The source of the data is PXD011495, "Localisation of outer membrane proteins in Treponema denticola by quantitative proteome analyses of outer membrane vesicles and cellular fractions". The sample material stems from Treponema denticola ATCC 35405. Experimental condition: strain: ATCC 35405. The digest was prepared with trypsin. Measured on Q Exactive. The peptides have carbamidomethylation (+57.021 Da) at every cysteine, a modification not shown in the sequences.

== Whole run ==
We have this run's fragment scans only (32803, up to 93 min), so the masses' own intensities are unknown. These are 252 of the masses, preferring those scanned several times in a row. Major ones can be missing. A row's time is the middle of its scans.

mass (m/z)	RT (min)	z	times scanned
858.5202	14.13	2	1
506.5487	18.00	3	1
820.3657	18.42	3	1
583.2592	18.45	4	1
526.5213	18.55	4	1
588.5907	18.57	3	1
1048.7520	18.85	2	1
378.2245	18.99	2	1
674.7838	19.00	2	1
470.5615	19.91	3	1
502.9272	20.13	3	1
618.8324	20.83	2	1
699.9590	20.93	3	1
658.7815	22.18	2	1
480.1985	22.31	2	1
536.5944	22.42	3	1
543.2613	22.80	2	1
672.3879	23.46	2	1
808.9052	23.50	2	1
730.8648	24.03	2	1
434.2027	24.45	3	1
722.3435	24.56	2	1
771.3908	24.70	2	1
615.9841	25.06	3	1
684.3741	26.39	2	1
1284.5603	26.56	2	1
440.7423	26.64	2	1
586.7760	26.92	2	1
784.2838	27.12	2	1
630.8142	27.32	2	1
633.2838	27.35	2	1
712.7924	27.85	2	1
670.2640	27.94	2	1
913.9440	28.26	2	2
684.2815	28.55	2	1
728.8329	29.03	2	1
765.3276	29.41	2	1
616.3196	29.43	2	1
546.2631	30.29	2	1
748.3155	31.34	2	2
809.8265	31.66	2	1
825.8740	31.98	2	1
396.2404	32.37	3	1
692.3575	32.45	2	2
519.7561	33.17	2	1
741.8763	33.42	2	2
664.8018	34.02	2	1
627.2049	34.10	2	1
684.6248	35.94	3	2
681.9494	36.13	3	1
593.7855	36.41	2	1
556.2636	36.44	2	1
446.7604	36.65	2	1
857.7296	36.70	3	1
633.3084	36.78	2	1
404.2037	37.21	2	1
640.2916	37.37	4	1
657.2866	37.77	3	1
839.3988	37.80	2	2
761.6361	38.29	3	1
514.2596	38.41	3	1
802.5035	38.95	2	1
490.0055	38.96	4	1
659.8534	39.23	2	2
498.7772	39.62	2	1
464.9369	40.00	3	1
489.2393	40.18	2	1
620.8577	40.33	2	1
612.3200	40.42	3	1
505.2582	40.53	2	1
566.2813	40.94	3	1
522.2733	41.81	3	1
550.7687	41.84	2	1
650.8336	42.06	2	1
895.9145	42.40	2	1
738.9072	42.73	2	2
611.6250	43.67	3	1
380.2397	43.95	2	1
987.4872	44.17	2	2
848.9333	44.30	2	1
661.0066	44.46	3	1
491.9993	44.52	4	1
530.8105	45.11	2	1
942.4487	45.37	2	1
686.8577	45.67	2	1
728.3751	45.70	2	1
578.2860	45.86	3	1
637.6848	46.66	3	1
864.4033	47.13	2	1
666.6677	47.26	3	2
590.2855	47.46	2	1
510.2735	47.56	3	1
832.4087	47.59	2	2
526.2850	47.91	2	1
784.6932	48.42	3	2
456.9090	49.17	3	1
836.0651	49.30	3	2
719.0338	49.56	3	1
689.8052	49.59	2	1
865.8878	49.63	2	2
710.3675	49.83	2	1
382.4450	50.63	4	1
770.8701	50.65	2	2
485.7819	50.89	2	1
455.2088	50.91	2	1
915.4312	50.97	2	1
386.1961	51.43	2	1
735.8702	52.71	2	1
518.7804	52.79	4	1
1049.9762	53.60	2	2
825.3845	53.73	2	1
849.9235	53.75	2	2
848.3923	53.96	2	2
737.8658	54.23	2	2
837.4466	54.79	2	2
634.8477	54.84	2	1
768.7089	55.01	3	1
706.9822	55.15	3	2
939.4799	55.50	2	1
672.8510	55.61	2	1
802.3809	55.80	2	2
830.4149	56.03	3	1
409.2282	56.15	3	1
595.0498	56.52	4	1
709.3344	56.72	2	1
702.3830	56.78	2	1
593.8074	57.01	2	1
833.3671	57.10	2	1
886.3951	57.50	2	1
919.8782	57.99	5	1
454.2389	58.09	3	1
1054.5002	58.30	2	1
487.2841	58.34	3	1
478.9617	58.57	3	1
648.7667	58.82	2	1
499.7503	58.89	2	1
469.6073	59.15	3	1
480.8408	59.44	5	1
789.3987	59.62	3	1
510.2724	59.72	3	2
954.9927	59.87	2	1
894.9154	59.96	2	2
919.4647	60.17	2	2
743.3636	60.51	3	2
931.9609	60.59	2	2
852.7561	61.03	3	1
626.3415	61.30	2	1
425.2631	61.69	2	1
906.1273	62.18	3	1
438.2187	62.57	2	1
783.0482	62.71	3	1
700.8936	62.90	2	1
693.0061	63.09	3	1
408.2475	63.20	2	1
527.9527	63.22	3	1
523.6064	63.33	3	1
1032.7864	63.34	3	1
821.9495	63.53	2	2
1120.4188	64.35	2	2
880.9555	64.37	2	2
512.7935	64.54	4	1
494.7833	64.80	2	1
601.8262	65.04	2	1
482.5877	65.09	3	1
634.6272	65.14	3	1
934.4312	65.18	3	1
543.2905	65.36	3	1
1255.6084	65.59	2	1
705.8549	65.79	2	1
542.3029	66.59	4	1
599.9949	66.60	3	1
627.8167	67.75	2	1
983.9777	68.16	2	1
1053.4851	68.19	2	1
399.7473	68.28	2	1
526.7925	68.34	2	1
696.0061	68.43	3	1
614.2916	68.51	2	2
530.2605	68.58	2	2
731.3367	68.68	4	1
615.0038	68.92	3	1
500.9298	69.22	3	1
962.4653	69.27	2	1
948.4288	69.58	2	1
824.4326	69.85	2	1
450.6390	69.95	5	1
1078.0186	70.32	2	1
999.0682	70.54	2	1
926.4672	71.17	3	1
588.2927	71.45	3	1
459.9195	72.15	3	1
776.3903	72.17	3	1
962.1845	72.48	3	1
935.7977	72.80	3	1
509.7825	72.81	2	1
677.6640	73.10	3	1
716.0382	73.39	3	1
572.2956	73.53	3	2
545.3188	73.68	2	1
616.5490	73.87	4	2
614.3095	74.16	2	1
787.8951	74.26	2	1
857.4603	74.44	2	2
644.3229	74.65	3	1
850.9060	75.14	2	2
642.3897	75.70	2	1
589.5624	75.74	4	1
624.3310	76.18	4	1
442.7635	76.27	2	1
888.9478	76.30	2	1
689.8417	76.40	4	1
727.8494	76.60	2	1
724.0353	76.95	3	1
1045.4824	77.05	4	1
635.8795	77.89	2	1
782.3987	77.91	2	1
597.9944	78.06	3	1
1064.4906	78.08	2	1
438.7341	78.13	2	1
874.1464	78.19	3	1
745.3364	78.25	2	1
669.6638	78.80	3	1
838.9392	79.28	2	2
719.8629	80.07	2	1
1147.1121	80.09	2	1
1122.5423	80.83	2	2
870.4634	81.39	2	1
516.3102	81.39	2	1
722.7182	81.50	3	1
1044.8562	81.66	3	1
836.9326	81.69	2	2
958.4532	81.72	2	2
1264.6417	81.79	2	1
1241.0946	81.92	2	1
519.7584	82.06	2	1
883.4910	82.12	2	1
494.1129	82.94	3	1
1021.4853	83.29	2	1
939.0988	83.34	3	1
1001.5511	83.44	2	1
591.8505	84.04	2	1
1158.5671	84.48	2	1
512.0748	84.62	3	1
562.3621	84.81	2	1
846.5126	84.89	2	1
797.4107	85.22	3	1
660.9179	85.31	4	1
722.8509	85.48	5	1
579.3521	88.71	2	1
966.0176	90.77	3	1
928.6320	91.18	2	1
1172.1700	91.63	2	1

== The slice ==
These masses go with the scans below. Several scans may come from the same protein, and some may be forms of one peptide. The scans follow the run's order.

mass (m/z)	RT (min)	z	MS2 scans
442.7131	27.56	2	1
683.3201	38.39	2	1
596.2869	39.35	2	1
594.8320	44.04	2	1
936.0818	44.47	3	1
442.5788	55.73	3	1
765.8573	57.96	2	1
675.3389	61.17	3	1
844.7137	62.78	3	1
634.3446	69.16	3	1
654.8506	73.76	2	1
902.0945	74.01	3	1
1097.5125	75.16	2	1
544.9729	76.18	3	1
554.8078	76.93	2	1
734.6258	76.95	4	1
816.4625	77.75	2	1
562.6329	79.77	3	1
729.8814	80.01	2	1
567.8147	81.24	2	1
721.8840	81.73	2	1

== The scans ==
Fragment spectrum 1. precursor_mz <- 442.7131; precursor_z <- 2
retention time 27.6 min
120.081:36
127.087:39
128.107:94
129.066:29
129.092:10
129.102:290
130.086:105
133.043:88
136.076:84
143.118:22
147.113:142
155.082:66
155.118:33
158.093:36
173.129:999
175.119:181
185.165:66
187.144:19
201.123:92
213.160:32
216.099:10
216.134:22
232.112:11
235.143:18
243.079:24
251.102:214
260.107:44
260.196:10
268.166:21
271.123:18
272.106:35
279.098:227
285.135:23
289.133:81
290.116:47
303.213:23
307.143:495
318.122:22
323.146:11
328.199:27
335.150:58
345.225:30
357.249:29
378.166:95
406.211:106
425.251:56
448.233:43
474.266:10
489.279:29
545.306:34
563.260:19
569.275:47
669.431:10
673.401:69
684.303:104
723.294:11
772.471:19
Ranked matches:
  TVDYVCK: 99%
Source protein: Amidohydrolase family protein (TDE_0146, Q73RE3)
What each peak is:
y_1-H2O	129.102
y_1-NH3	130.086
imm. C(cam)	133.043
imm. Y	136.076
y_1	147.113
a_2	173.129
b_2	201.123
int VC-CO	232.112
int DY-CO	251.102
int VC	260.107
int DY	279.098
y_2-H2O	289.133
y_2-NH3	290.116
y_2	307.143
int VDY	378.166
y_3	406.211
y_4	569.275
y_5	684.303

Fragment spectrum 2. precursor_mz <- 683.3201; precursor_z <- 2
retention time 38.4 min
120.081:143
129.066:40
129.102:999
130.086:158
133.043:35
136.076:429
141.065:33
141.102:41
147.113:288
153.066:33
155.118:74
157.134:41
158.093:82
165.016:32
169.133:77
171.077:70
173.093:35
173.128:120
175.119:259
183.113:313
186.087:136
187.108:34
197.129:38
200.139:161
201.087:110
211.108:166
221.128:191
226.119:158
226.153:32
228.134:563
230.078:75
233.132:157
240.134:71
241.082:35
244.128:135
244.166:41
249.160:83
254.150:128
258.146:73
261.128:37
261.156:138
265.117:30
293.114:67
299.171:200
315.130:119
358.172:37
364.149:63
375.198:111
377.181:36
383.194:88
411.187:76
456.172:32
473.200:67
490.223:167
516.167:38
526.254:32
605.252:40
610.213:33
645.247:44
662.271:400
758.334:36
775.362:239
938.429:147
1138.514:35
Ranked matches:
  LNAEYIGDDNNK: 99%
Source protein: Threonine--tRNA ligase (thrS, Q73NR2)
What each peak is:
y_1-H2O	129.102
y_1-NH3	130.086
imm. Y	136.076
y_1	147.113
int NA-CO	158.093
int AE-CO	173.093
int NA	186.087
a_2	200.139
int AE	201.087
b_2-NH3	211.108
b_2	228.134
int DN	230.078
y_2-NH3	244.128
y_2	261.156
int EY-CO	265.117
int EY	293.114
b_3	299.171
int NAE	315.130
y_3-NH3	358.172
int AEY	364.149
y_3	375.198
b_4-NH3	411.187
y_4-NH3	473.200
y_4	490.223
y_5	605.252
y_6-NH3	645.247
y_6	662.271
y_7-NH3	758.334
y_7	775.362
y_8	938.429

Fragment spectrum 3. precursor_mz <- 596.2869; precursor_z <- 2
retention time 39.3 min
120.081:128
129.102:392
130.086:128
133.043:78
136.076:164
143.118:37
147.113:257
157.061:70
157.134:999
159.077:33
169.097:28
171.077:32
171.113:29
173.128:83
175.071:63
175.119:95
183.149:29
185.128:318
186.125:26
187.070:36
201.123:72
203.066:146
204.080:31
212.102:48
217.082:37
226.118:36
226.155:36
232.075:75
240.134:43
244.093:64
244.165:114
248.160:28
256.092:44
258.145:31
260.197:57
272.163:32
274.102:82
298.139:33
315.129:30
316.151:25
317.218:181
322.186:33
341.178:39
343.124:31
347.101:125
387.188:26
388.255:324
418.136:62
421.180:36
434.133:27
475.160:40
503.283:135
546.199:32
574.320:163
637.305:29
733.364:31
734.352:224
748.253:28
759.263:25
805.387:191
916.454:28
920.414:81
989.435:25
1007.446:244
Ranked matches:
  ALSDACADAGLK: 99%
Source protein: Threonine--tRNA ligase (thrS, Q73NR2)
What each peak is:
y_1-H2O	129.102
y_1-NH3	130.086
imm. C(cam)	133.043
int GL-CO	143.118
y_1	147.113
a_2	157.134
int DA-CO	159.077
int GL	171.113
int LS-CO	173.128
int SD-CO	175.071
b_2	185.128
int DA	187.070
int LS	201.123
int SD	203.066
int AC-CO	204.080
int AC	232.075
int DAG	244.093
a_3	244.165
int SDA-H2O	256.092
y_2	260.197
b_3	272.163
int SDA	274.102
int LSD-H2O	298.139
int ADAG	315.129
int LSD	316.151
y_3	317.218
int DAC	347.101
b_4	387.188
y_4	388.255
int DACA	418.136
int SDAC	434.133
y_5	503.283
y_6	574.320
y_7	734.352
y_8	805.387
y_9	920.414
y_10-H2O	989.435
y_10	1007.446

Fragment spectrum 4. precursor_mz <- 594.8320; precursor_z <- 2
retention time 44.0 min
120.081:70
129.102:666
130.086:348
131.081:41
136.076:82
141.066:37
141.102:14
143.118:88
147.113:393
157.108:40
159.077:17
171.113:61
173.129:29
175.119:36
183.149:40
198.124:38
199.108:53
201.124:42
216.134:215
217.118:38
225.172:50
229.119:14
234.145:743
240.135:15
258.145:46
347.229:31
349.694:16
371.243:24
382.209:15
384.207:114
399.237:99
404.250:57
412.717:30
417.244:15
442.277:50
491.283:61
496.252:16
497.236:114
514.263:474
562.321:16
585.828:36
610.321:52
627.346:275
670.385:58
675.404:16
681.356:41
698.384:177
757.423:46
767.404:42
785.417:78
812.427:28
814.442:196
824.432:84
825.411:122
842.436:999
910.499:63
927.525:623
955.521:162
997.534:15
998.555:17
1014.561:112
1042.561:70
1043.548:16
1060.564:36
Ranked matches:
  RIEDLASGISK: 99%
Source protein: Amidohydrolase family protein (TDE_0146, Q73RE3)
What each peak is:
y_1-H2O	129.102
y_1-NH3	130.086
int AS-CO	131.081
int AS-H2O	141.066
int GI-CO	143.118
y_1	147.113
int AS	159.077
int GI	171.113
int IS-CO	173.129
int IS	201.124
y_2-H2O	216.134
y_2-NH3	217.118
int DL	229.119
y_2	234.145
int SGI-H2O	240.135
int SGI	258.145
y_3	347.229
b_6++	349.694
a_3	371.243
b_3-NH3	382.209
b_7-H2O++	384.207
b_3	399.237
y_4	404.250
b_8-H2O++	412.717
y_5	491.283
b_4-H2O	496.252
b_4-NH3	497.236
b_4	514.263
y_6	562.321
p-H2O++	585.828
b_5-NH3	610.321
b_5	627.346
a_6	670.385
y_7	675.404
b_6-NH3	681.356
b_6	698.384
a_7	757.423
b_7-H2O	767.404
b_7	785.417
a_8	814.442
b_8-H2O	824.432
b_8-NH3	825.411
b_8	842.436
a_9	927.525
b_9	955.521
a_10	1014.561
b_10	1042.561

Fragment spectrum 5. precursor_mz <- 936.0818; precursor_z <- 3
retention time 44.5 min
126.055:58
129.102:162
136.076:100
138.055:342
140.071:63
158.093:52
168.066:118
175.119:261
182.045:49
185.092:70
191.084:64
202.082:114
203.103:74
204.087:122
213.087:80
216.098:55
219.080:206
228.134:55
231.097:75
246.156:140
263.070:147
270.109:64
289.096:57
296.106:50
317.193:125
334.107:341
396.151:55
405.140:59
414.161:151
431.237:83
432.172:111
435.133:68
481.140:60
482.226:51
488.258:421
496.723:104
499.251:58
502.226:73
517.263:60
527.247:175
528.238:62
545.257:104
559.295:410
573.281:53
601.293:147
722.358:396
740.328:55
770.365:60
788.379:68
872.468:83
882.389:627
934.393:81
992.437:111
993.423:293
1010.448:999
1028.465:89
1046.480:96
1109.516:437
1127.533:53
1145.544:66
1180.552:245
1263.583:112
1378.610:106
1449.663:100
Ranked matches: not identified

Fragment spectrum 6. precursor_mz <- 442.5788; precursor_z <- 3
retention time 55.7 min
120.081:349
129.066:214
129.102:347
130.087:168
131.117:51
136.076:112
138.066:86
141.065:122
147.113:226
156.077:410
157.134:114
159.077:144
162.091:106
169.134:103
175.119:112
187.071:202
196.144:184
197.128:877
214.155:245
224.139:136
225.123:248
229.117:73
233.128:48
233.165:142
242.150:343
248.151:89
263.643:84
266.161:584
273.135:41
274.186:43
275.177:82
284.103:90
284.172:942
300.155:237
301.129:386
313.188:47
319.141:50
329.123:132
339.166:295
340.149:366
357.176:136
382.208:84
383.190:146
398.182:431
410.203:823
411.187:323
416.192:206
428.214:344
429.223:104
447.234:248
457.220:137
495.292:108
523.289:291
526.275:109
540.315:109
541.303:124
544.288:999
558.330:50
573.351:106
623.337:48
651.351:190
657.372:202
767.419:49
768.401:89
Ranked matches:
  QLDALQIPYHK: 99%
Source protein: Amidohydrolase family protein (TDE_0146, Q73RE3)
What each peak is:
y_1-H2O	129.102
y_1-NH3	130.087
imm. Y	136.076
y_1	147.113
int DA-CO	159.077
int DA	187.071
a_2	214.155
b_2-H2O	224.139
b_2-NH3	225.123
int LD	229.117
b_2	242.150
y_2-H2O	266.161
int YH-CO	273.135
y_2	284.172
int LDA	300.155
int YH	301.129
int ALQ	313.188
b_3-H2O	339.166
b_3-NH3	340.149
b_3	357.176
int PYH	398.182
b_4-H2O	410.203
b_4-NH3	411.187
b_4	428.214
y_3-H2O	429.223
y_3	447.234
b_5-H2O	523.289
y_4-H2O	526.275
b_5	541.303
y_4	544.288
b_6-H2O	651.351
y_5	657.372
y_6-NH3	768.401

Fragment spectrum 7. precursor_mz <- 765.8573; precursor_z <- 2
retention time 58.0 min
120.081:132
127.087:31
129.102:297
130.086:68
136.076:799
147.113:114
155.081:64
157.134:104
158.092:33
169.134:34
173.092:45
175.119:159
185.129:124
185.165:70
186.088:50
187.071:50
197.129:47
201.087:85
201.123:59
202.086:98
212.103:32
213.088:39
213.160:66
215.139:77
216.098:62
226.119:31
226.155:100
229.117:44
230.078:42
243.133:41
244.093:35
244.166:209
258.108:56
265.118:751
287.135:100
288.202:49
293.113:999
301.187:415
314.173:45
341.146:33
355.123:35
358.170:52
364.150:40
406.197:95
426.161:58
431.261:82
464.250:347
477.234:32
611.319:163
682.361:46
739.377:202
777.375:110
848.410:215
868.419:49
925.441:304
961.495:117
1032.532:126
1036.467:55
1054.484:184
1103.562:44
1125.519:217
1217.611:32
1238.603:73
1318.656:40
Ranked matches:
  YEIAEGEGAFYGPK: 99%
Source protein: Threonine--tRNA ligase (thrS, Q73NR2)
What each peak is:
imm. F	120.081
int GP-CO	127.087
y_1-H2O	129.102
y_1-NH3	130.086
imm. Y	136.076
y_1	147.113
int GP	155.081
int IA-CO	157.134
int AE-CO	173.092
int IA	185.129
int EG	187.071
int AE	201.087
int EI-CO	215.139
y_2-H2O	226.155
int EI	243.133
int GEG	244.093
y_2	244.166
int AEG	258.108
a_2	265.118
b_2	293.113
y_3	301.187
int EIA	314.173
b_3	406.197
y_4	464.250
b_4	477.234
y_5	611.319
y_6	682.361
y_7	739.377
y_8	868.419
y_9	925.441
y_10-H2O	1036.467
y_10	1054.484
y_11	1125.519
y_12	1238.603

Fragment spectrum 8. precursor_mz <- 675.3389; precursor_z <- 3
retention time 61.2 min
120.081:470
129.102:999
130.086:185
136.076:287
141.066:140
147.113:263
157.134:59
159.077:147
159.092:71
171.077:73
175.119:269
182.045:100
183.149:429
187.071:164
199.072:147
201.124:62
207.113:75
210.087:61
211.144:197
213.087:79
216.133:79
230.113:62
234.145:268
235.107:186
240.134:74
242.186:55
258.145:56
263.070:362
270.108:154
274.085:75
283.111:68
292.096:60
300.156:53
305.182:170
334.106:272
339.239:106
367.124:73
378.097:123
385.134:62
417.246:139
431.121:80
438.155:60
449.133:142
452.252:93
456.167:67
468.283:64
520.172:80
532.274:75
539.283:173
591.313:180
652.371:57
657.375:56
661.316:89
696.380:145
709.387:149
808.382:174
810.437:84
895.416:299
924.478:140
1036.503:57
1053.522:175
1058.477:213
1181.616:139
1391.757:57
Ranked matches:
  ADM(+15.99)DALPIKENTGLSFASK: 99%
Source protein: Amidohydrolase family protein (TDE_0146, Q73RE3)
What each peak is:
imm. F	120.081
y_1-H2O	129.102
y_1-NH3	130.086
y_1	147.113
a_2	159.077
b_2	187.071
y_2-H2O	216.133
y_2	234.145
int GLS-H2O	240.134
int GLS	258.145
b_3-CH4SO	270.108
int DAL	300.156
y_3	305.182
b_3	334.106
int PIK	339.239
int DM(+15.99)D	378.097
b_4-CH4SO	385.134
b_4-H2O	431.121
b_4	449.133
y_4	452.252
int PIKE	468.283
b_5	520.172
y_5	539.283
y_11++	591.313
y_6	652.371
y_13++	696.380
y_7	709.387
y_8	810.437
y_9	924.478
y_10-NH3	1036.503
y_10	1053.522
y_11	1181.616
y_13	1391.757

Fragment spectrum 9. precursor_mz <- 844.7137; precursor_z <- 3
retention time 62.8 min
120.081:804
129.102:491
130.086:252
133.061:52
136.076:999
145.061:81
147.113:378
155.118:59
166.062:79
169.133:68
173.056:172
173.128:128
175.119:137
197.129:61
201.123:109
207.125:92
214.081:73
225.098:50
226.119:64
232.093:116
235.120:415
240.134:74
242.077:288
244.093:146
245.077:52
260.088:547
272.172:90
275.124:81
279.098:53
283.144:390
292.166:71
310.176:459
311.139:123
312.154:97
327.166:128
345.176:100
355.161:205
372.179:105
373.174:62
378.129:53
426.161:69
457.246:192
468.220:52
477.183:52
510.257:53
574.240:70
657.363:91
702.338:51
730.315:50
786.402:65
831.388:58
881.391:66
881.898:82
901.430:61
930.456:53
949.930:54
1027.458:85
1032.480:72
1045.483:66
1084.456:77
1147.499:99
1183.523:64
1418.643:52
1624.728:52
Ranked matches:
  DGSIYPHHSDKFDMDESLFYK selected as M+1: 99%
Source protein: Amidohydrolase family protein (TDE_0146, Q73RE3)
What each peak is:
imm. F	120.081
y_1-H2O	129.102
y_1-NH3	130.086
imm. Y	136.076
a_2	145.061
y_1	147.113
b_2	173.056
int SI-CO	173.128
int SI	201.123
int PH-CO	207.125
int HS	225.098
a_3	232.093
int PH	235.120
b_3-H2O	242.077
int DE	245.077
b_3	260.088
int HH	275.124
int FY-CO	283.144
y_2-H2O	292.166
y_2	310.176
int FY	311.139
a_4	345.176
b_4-H2O	355.161
int PHH	372.179
b_4	373.174
y_3	457.246
int HSDK	468.220
int HHSD	477.183
int PHHSD	574.240
y_5	657.363
y_6	786.402
y_14++	881.391
y_14++ M+1	881.898
y_7	901.430
y_15++	949.930
y_8	1032.480
y_9	1147.499
y_13	1624.728

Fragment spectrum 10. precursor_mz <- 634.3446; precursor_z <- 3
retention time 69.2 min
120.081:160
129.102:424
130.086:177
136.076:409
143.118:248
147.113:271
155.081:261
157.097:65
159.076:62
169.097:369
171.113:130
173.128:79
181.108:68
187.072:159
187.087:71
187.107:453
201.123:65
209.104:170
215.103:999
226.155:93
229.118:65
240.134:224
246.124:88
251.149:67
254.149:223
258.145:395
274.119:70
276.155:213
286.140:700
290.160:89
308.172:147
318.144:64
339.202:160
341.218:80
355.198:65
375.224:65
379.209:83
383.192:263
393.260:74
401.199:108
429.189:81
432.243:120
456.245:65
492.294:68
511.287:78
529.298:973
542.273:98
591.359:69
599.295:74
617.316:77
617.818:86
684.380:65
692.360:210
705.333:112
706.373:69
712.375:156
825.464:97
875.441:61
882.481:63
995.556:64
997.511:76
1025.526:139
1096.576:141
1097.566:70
Ranked matches:
  VDAVIGLHAGYIYPGVEK: 99%
Source protein: Amidohydrolase family protein (TDE_0146, Q73RE3)
What each peak is:
y_1-H2O	129.102
y_1-NH3	130.086
imm. Y	136.076
int AV-CO	143.118
y_1	147.113
int PG	155.081
int GV	157.097
int DA-CO	159.076
int AV	171.113
int HA-CO	181.108
int DA	187.072
a_2	187.107
int VE-CO	201.123
int HA	209.104
b_2	215.103
int VE	229.118
int LH	251.149
int PGV	254.149
a_3	258.145
y_2	276.155
b_3	286.140
int GLH	308.172
int YPG	318.144
int AVIG	341.218
y_3	375.224
int GLHA	379.209
int PGVE	383.192
int HAGY	429.189
y_4	432.243
y_5-H2O	511.287
y_5	529.298
y_11++	617.316
y_11++ M+1	617.818
y_6	692.360
y_9	1025.526
b_11	1096.576

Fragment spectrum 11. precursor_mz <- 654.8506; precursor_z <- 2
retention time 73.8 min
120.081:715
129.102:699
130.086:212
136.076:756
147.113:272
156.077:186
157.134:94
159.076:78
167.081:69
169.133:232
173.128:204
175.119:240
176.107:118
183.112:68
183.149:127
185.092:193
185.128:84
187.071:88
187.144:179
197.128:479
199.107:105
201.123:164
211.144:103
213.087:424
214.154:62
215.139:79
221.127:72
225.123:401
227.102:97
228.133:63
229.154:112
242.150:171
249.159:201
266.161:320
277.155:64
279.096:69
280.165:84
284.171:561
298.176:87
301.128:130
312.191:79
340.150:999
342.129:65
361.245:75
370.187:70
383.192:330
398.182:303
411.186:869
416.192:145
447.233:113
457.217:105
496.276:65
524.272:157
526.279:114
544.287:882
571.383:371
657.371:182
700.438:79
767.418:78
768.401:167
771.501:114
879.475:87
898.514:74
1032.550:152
Against scan 6, the neutral mass is about 17.03 Da lighter. The peaks in common include scan 6's y_1, y_2, y_3, y_4 and y_5. Moved by the same mass: that scan's b_2 to 225.123, b_3 to 340.150, b_4 to 411.186, b_5 to 524.272.
Ranked matches:
  (-17.03)-QLDALQIPYHK: 99%
Source protein: Amidohydrolase family protein (TDE_0146, Q73RE3)
What each peak is:
y_1-H2O	129.102
y_1-NH3	130.086
imm. Y	136.076
y_1	147.113
int AL-CO	157.134
int DA-CO	159.076
int IP-CO	183.149
int AL	185.128
int DA	187.071
a_2	197.128
int IP	211.144
int LQ-CO	214.154
b_2	225.123
int LQ	242.150
y_2-H2O	266.161
y_2	284.171
int YH	301.128
b_3	340.150
a_4	383.192
int PYH	398.182
b_4	411.186
y_3	447.233
a_5	496.276
b_5	524.272
y_4-H2O	526.279
y_4	544.287
y_5	657.371
y_6-NH3	768.401
y_7	898.514

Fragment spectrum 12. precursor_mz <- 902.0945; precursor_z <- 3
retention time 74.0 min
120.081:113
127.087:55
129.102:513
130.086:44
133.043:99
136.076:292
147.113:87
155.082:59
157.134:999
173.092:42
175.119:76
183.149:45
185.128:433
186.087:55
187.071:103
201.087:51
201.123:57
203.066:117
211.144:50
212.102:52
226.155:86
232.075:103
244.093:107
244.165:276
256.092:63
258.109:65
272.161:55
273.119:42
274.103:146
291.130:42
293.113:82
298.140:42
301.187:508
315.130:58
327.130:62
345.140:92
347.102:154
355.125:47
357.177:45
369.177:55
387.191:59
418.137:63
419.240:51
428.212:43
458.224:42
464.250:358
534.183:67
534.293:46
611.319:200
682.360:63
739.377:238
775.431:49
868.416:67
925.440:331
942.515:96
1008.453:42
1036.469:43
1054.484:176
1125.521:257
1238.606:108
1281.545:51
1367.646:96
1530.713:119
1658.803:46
Ranked matches:
  ALSDACADAGLKYEIAEGEGAFYGPK selected as M+1: 99%
Source protein: Threonine--tRNA ligase (thrS, Q73NR2)
What each peak is:
imm. F	120.081
int GP-CO	127.087
y_1-H2O	129.102
y_1-NH3	130.086
imm. C(cam)	133.043
imm. Y	136.076
y_1	147.113
int GP	155.082
a_2	157.134
int AE-CO	173.092
b_2	185.128
int DA	187.071
int AE	201.087
int LS	201.123
int SD	203.066
y_2-H2O	226.155
int AC	232.075
int DAG	244.093
y_2	244.165
int SDA-H2O	256.092
int ADA	258.109
b_3	272.161
int SDA	274.103
int YE	293.113
y_3	301.187
int ADAG	315.130
int DAC	347.102
int DAGL	357.177
b_4-H2O	369.177
b_4	387.191
int DACA	418.137
b_5	458.224
y_4	464.250
int LKYE	534.293
y_5	611.319
y_6	682.360
y_7	739.377
y_8	868.416
y_9	925.440
y_10-H2O	1036.469
y_10	1054.484
y_11	1125.521
y_12	1238.606
y_13	1367.646
y_14	1530.713
y_15	1658.803

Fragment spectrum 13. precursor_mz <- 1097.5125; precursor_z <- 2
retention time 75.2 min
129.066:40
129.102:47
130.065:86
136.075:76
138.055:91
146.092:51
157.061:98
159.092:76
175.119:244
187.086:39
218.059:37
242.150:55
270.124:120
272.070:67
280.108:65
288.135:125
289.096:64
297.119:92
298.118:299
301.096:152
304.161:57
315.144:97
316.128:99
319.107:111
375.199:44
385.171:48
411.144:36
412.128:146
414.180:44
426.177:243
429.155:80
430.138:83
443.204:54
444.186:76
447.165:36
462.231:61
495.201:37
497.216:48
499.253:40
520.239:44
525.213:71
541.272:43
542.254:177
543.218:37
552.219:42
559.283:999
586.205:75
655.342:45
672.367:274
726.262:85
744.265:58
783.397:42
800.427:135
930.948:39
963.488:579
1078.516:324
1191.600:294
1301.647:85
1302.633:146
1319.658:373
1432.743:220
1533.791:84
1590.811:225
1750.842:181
Ranked matches:
  EWQCGTIQLDYQLPSAER: 99%
Source protein: Threonine--tRNA ligase (thrS, Q73NR2)
What each peak is:
imm. Y	136.075
imm. W	159.092
y_1	175.119
int CG	218.059
int IQ	242.150
a_2	288.135
int QC	289.096
b_2-H2O	298.118
int CGT-H2O	301.096
y_2	304.161
int WQ	315.144
b_2	316.128
int CGT	319.107
y_3	375.199
int PSAE	385.171
b_3-H2O	426.177
b_3	444.186
int QCGT	447.165
y_4	462.231
int QLDY	520.239
y_5-H2O	541.272
y_5-NH3	542.254
y_5	559.283
b_4-H2O	586.205
y_6-NH3	655.342
y_6	672.367
y_7-NH3	783.397
y_7	800.427
y_16-H2O++	930.948
y_8	963.488
y_9	1078.516
y_10	1191.600
y_11-H2O	1301.647
y_11-NH3	1302.633
y_11	1319.658
y_12	1432.743
y_13	1533.791
y_14	1590.811
y_15	1750.842

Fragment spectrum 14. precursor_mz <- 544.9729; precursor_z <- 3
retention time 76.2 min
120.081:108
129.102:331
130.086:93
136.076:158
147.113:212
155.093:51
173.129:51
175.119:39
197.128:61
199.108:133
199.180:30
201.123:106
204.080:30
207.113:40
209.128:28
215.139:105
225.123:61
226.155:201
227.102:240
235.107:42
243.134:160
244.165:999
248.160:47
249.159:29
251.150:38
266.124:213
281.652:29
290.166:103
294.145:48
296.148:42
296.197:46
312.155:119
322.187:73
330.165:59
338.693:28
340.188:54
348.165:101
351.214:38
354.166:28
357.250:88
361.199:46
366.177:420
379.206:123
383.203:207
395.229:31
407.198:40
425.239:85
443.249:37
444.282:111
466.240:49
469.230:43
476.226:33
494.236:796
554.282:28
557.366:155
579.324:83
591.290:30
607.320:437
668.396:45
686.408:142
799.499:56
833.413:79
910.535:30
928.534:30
Ranked matches:
  DLHQIPELELSLPK selected as M+1: 99%
Source protein: Amidohydrolase family protein (TDE_0146, Q73RE3)
What each peak is:
y_1-H2O	129.102
y_1-NH3	130.086
y_1	147.113
int PE-CO	199.108
a_2	201.123
int EL-CO	215.139
int EL-H2O	225.123
y_2-H2O	226.155
int PE	227.102
int EL	243.134
y_2	244.165
int LH	251.150
int HQ	266.124
int ELS-H2O	312.155
int ELS	330.165
int IPE	340.188
b_3-H2O	348.165
y_3	357.250
b_3	366.177
int LHQ	379.206
int LELS	443.249
y_4	444.282
a_4	466.240
int PELE	469.230
b_4-H2O	476.226
b_4	494.236
y_5	557.366
a_5	579.324
b_5	607.320
y_6-H2O	668.396
y_6	686.408
y_7	799.499
b_7	833.413
y_8	928.534

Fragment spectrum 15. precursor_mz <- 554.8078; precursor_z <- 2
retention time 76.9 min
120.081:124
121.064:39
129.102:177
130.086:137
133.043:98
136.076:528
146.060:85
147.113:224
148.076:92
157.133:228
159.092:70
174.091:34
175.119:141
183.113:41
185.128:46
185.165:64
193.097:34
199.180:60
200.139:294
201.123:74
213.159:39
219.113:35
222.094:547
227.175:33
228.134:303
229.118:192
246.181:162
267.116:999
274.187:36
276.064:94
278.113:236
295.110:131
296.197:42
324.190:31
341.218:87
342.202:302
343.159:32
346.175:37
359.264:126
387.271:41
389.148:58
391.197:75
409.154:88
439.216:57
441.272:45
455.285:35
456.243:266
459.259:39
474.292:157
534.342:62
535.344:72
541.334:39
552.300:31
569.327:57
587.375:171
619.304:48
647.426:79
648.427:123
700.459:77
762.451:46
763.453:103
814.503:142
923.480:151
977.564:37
Ranked matches:
  MYNIIDLVK: 99%
Source protein: Amidohydrolase family protein (TDE_0146, Q73RE3)
What each peak is:
y_1-H2O	129.102
y_1-NH3	130.086
imm. Y	136.076
y_1	147.113
y_2	246.181
a_2	267.116
b_2	295.110
int NII	341.218
int IID	342.202
y_3	359.264
int YNI	391.197
b_3	409.154
int IDLV	441.272
int IIDL	455.285
int NIID	456.243
y_4	474.292
y_5	587.375
y_6	700.459
y_7	814.503
y_8	977.564
Probable co-eluting peptide: ALCDLFLVR (2+, m/z 553.80): y_1 175.119, b_2 185.128, y_2 274.187, y_3 387.271, y_4 534.342, y_5 647.426, y_6 762.451

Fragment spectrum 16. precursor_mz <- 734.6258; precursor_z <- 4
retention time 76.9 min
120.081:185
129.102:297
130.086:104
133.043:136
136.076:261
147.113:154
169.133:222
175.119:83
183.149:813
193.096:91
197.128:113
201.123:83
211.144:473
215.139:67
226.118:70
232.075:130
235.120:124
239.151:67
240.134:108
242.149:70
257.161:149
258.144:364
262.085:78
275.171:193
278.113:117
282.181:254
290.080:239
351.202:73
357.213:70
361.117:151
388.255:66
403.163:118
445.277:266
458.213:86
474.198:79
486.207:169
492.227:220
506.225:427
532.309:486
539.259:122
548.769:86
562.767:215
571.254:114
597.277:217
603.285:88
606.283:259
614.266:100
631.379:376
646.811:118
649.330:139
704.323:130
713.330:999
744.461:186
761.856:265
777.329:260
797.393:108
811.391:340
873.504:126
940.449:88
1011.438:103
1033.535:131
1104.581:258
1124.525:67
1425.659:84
Ranked matches:
  GYGAHGAYPHLSVDPVPIACEIVSGLQK: 99%
Source protein: Amidohydrolase family protein (TDE_0146, Q73RE3)
What each peak is:
y_1-H2O	129.102
y_1-NH3	130.086
imm. C(cam)	133.043
imm. Y	136.076
y_1	147.113
int PV-CO	169.133
int PI-CO	183.149
a_2	193.096
int PV	197.128
int LS	201.123
int PI	211.144
int AC	232.075
int PH	235.120
int LQ	242.149
y_2-H2O	257.161
y_2-NH3	258.144
int CE-CO	262.085
y_2	275.171
b_3	278.113
int PIA	282.181
int CE	290.080
int IVSG	357.213
int ACE	361.117
y_3	388.255
int CEI	403.163
y_4	445.277
a_5	458.213
int IACE	474.198
b_5	486.207
b_10++	506.225
y_5	532.309
b_11++	562.767
int PIACE	571.254
b_12-H2O++	597.277
b_12++	606.283
b_7	614.266
y_6	631.379
b_13-H2O++	646.811
int PHLSVD	649.330
b_14-H2O++	704.323
b_14++	713.330
y_7	744.461
b_15++	761.856
b_8	777.329
b_16++	811.391
y_8	873.504
b_10	1011.438
y_9	1033.535
y_10	1104.581
b_11	1124.525
b_14	1425.659

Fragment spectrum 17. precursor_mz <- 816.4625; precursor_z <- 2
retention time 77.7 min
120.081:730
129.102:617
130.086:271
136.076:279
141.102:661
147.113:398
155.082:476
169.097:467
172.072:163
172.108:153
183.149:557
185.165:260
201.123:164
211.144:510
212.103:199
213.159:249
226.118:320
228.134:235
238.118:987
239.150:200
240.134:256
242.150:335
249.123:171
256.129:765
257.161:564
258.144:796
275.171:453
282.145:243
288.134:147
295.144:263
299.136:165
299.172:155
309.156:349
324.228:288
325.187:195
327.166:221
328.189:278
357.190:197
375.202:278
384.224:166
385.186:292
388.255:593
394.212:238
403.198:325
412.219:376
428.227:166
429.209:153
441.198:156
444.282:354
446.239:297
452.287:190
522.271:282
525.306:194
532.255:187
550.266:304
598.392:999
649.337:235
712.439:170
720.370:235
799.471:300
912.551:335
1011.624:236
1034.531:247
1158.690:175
Ranked matches:
  APGTFFVLSNPIIQK: 99%
Source protein: Amidohydrolase family protein (TDE_0146, Q73RE3)
What each peak is:
imm. F	120.081
y_1-H2O	129.102
y_1-NH3	130.086
a_2	141.102
y_1	147.113
b_2	169.097
b_3	226.118
int PGT-H2O	238.118
int PGT	256.129
y_2-H2O	257.161
y_2-NH3	258.144
y_2	275.171
int SNP	299.136
a_4	299.172
b_4-H2O	309.156
int PII	324.228
int NPI	325.187
b_4	327.166
y_3	388.255
int FFV	394.212
int PGTF	403.198
int LSNP	412.219
int PIIQ	452.287
int PGTFF	550.266
y_5	598.392
int PGTFFV	649.337
y_6	712.439
b_7	720.370
y_7	799.471
y_8	912.551
y_9	1011.624
b_10	1034.531
y_10	1158.690

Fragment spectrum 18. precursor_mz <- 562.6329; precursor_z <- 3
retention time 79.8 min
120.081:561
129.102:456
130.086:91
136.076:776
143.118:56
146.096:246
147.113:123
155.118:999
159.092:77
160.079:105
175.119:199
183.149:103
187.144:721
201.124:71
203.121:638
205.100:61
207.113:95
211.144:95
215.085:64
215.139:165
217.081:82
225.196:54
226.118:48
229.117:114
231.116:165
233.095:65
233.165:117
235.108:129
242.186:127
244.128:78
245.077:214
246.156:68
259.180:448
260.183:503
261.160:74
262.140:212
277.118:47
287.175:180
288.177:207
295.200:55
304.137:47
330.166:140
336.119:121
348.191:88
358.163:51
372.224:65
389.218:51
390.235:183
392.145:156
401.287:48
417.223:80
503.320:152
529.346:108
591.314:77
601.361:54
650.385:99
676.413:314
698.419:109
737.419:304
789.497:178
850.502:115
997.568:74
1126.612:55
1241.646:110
Ranked matches:
  VMTLDEFISFLKDK: 99%
Source protein: Threonine--tRNA ligase (thrS, Q73NR2)
What each peak is:
imm. F	120.081
y_1-H2O	129.102
y_1-NH3	130.086
y_1	147.113
a_2	203.121
b_2	231.116
y_2-H2O	244.128
y_2	262.140
int TLD	330.166
int FIS	348.191
int LDE	358.163
y_3-H2O	372.224
y_3	390.235
int DEF	392.145
y_4	503.320
y_5	650.385
y_6	737.419
y_7	850.502
y_8	997.568
y_9	1126.612
y_10	1241.646

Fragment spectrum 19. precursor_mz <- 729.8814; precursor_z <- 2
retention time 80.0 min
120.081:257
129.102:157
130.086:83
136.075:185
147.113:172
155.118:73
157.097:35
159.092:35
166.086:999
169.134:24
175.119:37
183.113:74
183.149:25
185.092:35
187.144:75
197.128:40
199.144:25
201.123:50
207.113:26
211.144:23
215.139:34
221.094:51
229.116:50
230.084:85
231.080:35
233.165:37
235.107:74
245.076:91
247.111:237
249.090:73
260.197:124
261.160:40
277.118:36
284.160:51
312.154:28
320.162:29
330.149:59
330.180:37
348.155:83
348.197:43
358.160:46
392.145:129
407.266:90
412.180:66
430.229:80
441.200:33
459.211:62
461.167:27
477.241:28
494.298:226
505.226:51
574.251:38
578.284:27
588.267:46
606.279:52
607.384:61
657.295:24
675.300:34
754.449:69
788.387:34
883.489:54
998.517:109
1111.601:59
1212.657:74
Ranked matches:
  VM(+15.99)TLDEFISFLK: 99%
Source protein: Threonine--tRNA ligase (thrS, Q73NR2)
What each peak is:
imm. F	120.081
y_1-H2O	129.102
y_1-NH3	130.086
y_1	147.113
b_2-CH4SO	183.113
b_2	247.111
y_2	260.197
b_3-CH4SO	284.160
a_3	320.162
b_3-H2O	330.149
b_3	348.155
int LDE	358.160
int DEF	392.145
y_3	407.266
int TLDE	459.211
y_4	494.298
int LDEF	505.226
y_5	607.384
y_6	754.449
b_7-CH4SO	788.387
y_7	883.489
y_8	998.517
y_9	1111.601
y_10	1212.657

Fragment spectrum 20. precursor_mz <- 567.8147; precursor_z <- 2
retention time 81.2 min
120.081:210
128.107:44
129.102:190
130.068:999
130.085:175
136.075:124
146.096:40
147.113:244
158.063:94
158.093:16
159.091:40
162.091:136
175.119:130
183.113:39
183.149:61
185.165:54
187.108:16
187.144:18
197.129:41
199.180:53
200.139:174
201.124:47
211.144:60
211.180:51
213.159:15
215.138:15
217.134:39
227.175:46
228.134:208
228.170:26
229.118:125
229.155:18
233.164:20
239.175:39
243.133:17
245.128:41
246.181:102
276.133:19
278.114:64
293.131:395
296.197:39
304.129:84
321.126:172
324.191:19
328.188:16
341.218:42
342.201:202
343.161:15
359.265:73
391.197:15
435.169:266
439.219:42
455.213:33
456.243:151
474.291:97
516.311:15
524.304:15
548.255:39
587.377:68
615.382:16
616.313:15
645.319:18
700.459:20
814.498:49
Relative to scan 15, the neutral mass is about 26.01 Da heavier. Recurring here: that scan's y_1, y_2, y_3, y_4, y_5, y_6 and y_7. Moved by the same mass: scan 15's b_2 to 321.126, b_3 to 435.169.
Ranked matches:
  (+26.02)-MYNIIDLVK: 90%
Source protein: Amidohydrolase family protein (TDE_0146, Q73RE3)
What each peak is:
y_1-H2O	129.102
a_1	130.068
y_1-NH3	130.085
imm. Y	136.075
y_1	147.113
b_1	158.063
int LV-CO	185.165
int II-CO	199.180
int NI-CO	200.139
int ID-CO	201.124
int LV	213.159
int II	227.175
int NI	228.134
y_2-H2O	228.170
int ID	229.118
y_2-NH3	229.155
y_2	246.181
int YN	278.114
a_2	293.131
b_2	321.126
int DLV	328.188
int NII	341.218
int IID	342.201
y_3	359.265
int YNI	391.197
b_3	435.169
int NIID	456.243
y_4	474.291
b_4	548.255
y_5	587.377
y_6	700.459
y_7	814.498

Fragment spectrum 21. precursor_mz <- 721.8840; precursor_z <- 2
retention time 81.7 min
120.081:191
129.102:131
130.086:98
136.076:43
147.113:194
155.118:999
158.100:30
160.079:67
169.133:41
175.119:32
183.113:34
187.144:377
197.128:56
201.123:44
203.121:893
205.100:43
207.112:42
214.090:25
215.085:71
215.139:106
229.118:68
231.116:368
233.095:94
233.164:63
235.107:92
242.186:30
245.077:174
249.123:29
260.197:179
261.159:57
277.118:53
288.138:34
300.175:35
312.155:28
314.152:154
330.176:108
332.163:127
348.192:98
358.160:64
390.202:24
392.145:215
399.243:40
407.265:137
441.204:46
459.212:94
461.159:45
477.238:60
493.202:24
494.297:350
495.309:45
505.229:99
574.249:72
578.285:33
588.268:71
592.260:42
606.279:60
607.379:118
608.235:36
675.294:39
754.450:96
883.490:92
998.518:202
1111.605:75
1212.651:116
Compared with scan 19, the neutral mass is about 15.99 Da lighter. The peaks in common include that scan's y_3, y_4, y_5, y_6, y_7, y_8, y_9 and y_10. Moved by the same mass: scan 19's b_2 to 231.116, b_3 to 332.163.
Ranked matches:
  VMTLDEFISFLK: 99%
Source protein: Threonine--tRNA ligase (thrS, Q73NR2)
What each peak is:
imm. F	120.081
y_1-H2O	129.102
y_1-NH3	130.086
y_1	147.113
int IS-H2O	183.113
int TL-CO	187.144
int TL-H2O	197.128
int IS	201.123
a_2	203.121
int MT-CO	205.100
int SF-CO	207.112
int MT-H2O	215.085
int TL	215.139
int LD	229.118
b_2	231.116
int MT	233.095
int FI-CO	233.164
int SF	235.107
y_2-H2O	242.186
int DE	245.077
int EF-CO	249.123
y_2	260.197
int FI	261.159
int EF	277.118
b_3-H2O	314.152
b_3	332.163
int FIS	348.192
int LDE	358.160
int EFI	390.202
int DEF	392.145
y_3	407.265
y_4	494.297
int LDEF	505.229
y_5	607.379
y_6	754.450
y_7	883.490
y_8	998.518
y_9	1111.605
y_10	1212.651

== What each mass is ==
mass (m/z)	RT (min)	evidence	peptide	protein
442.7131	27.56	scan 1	TVDYVCK	Amidohydrolase family protein (Q73RE3)
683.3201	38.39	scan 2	LNAEYIGDDNNK	thrS
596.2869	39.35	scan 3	ALSDACADAGLK	thrS
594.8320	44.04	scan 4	RIEDLASGISK	Amidohydrolase family protein (Q73RE3)
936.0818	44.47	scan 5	unknown	-
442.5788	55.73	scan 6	QLDALQIPYHK	Amidohydrolase family protein (Q73RE3)
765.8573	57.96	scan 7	YEIAEGEGAFYGPK	thrS
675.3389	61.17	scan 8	ADM(+15.99)DALPIKENTGLSFASK	Amidohydrolase family protein (Q73RE3)
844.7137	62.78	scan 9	DGSIYPHHSDKFDMDESLFYK selected as M+1	Amidohydrolase family protein (Q73RE3)
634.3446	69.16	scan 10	VDAVIGLHAGYIYPGVEK	Amidohydrolase family protein (Q73RE3)
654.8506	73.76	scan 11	(-17.03)-QLDALQIPYHK	Amidohydrolase family protein (Q73RE3)
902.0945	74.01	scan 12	ALSDACADAGLKYEIAEGEGAFYGPK selected as M+1	thrS
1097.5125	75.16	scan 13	EWQCGTIQLDYQLPSAER	thrS
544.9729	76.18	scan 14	DLHQIPELELSLPK selected as M+1	Amidohydrolase family protein (Q73RE3)
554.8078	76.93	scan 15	MYNIIDLVK	Amidohydrolase family protein (Q73RE3)
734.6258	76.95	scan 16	GYGAHGAYPHLSVDPVPIACEIVSGLQK	Amidohydrolase family protein (Q73RE3)
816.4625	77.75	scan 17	APGTFFVLSNPIIQK	Amidohydrolase family protein (Q73RE3)
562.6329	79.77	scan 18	VMTLDEFISFLKDK	thrS
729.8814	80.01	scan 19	VM(+15.99)TLDEFISFLK	thrS
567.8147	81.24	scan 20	(+26.02)-MYNIIDLVK	Amidohydrolase family protein (Q73RE3)
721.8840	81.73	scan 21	VMTLDEFISFLK	thrS

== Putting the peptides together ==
- Scans 1, 4, 6, 8, 9, 10, 11, 14, 15, 16, 17 and 20: 10 peptides of Amidohydrolase family protein (TDE_0146, Q73RE3). These scans cover residues 1-9, 21-52, 76-94, 157-174, 197-224, 276-286 and 346-381 of its 400 residues.
- Scans 2, 3, 7, 12, 13, 18, 19 and 21: 7 peptides of Threonine--tRNA ligase (thrS, Q73NR2). These scans cover residues 384-409, 421-450 and 563-576 of its 585 residues.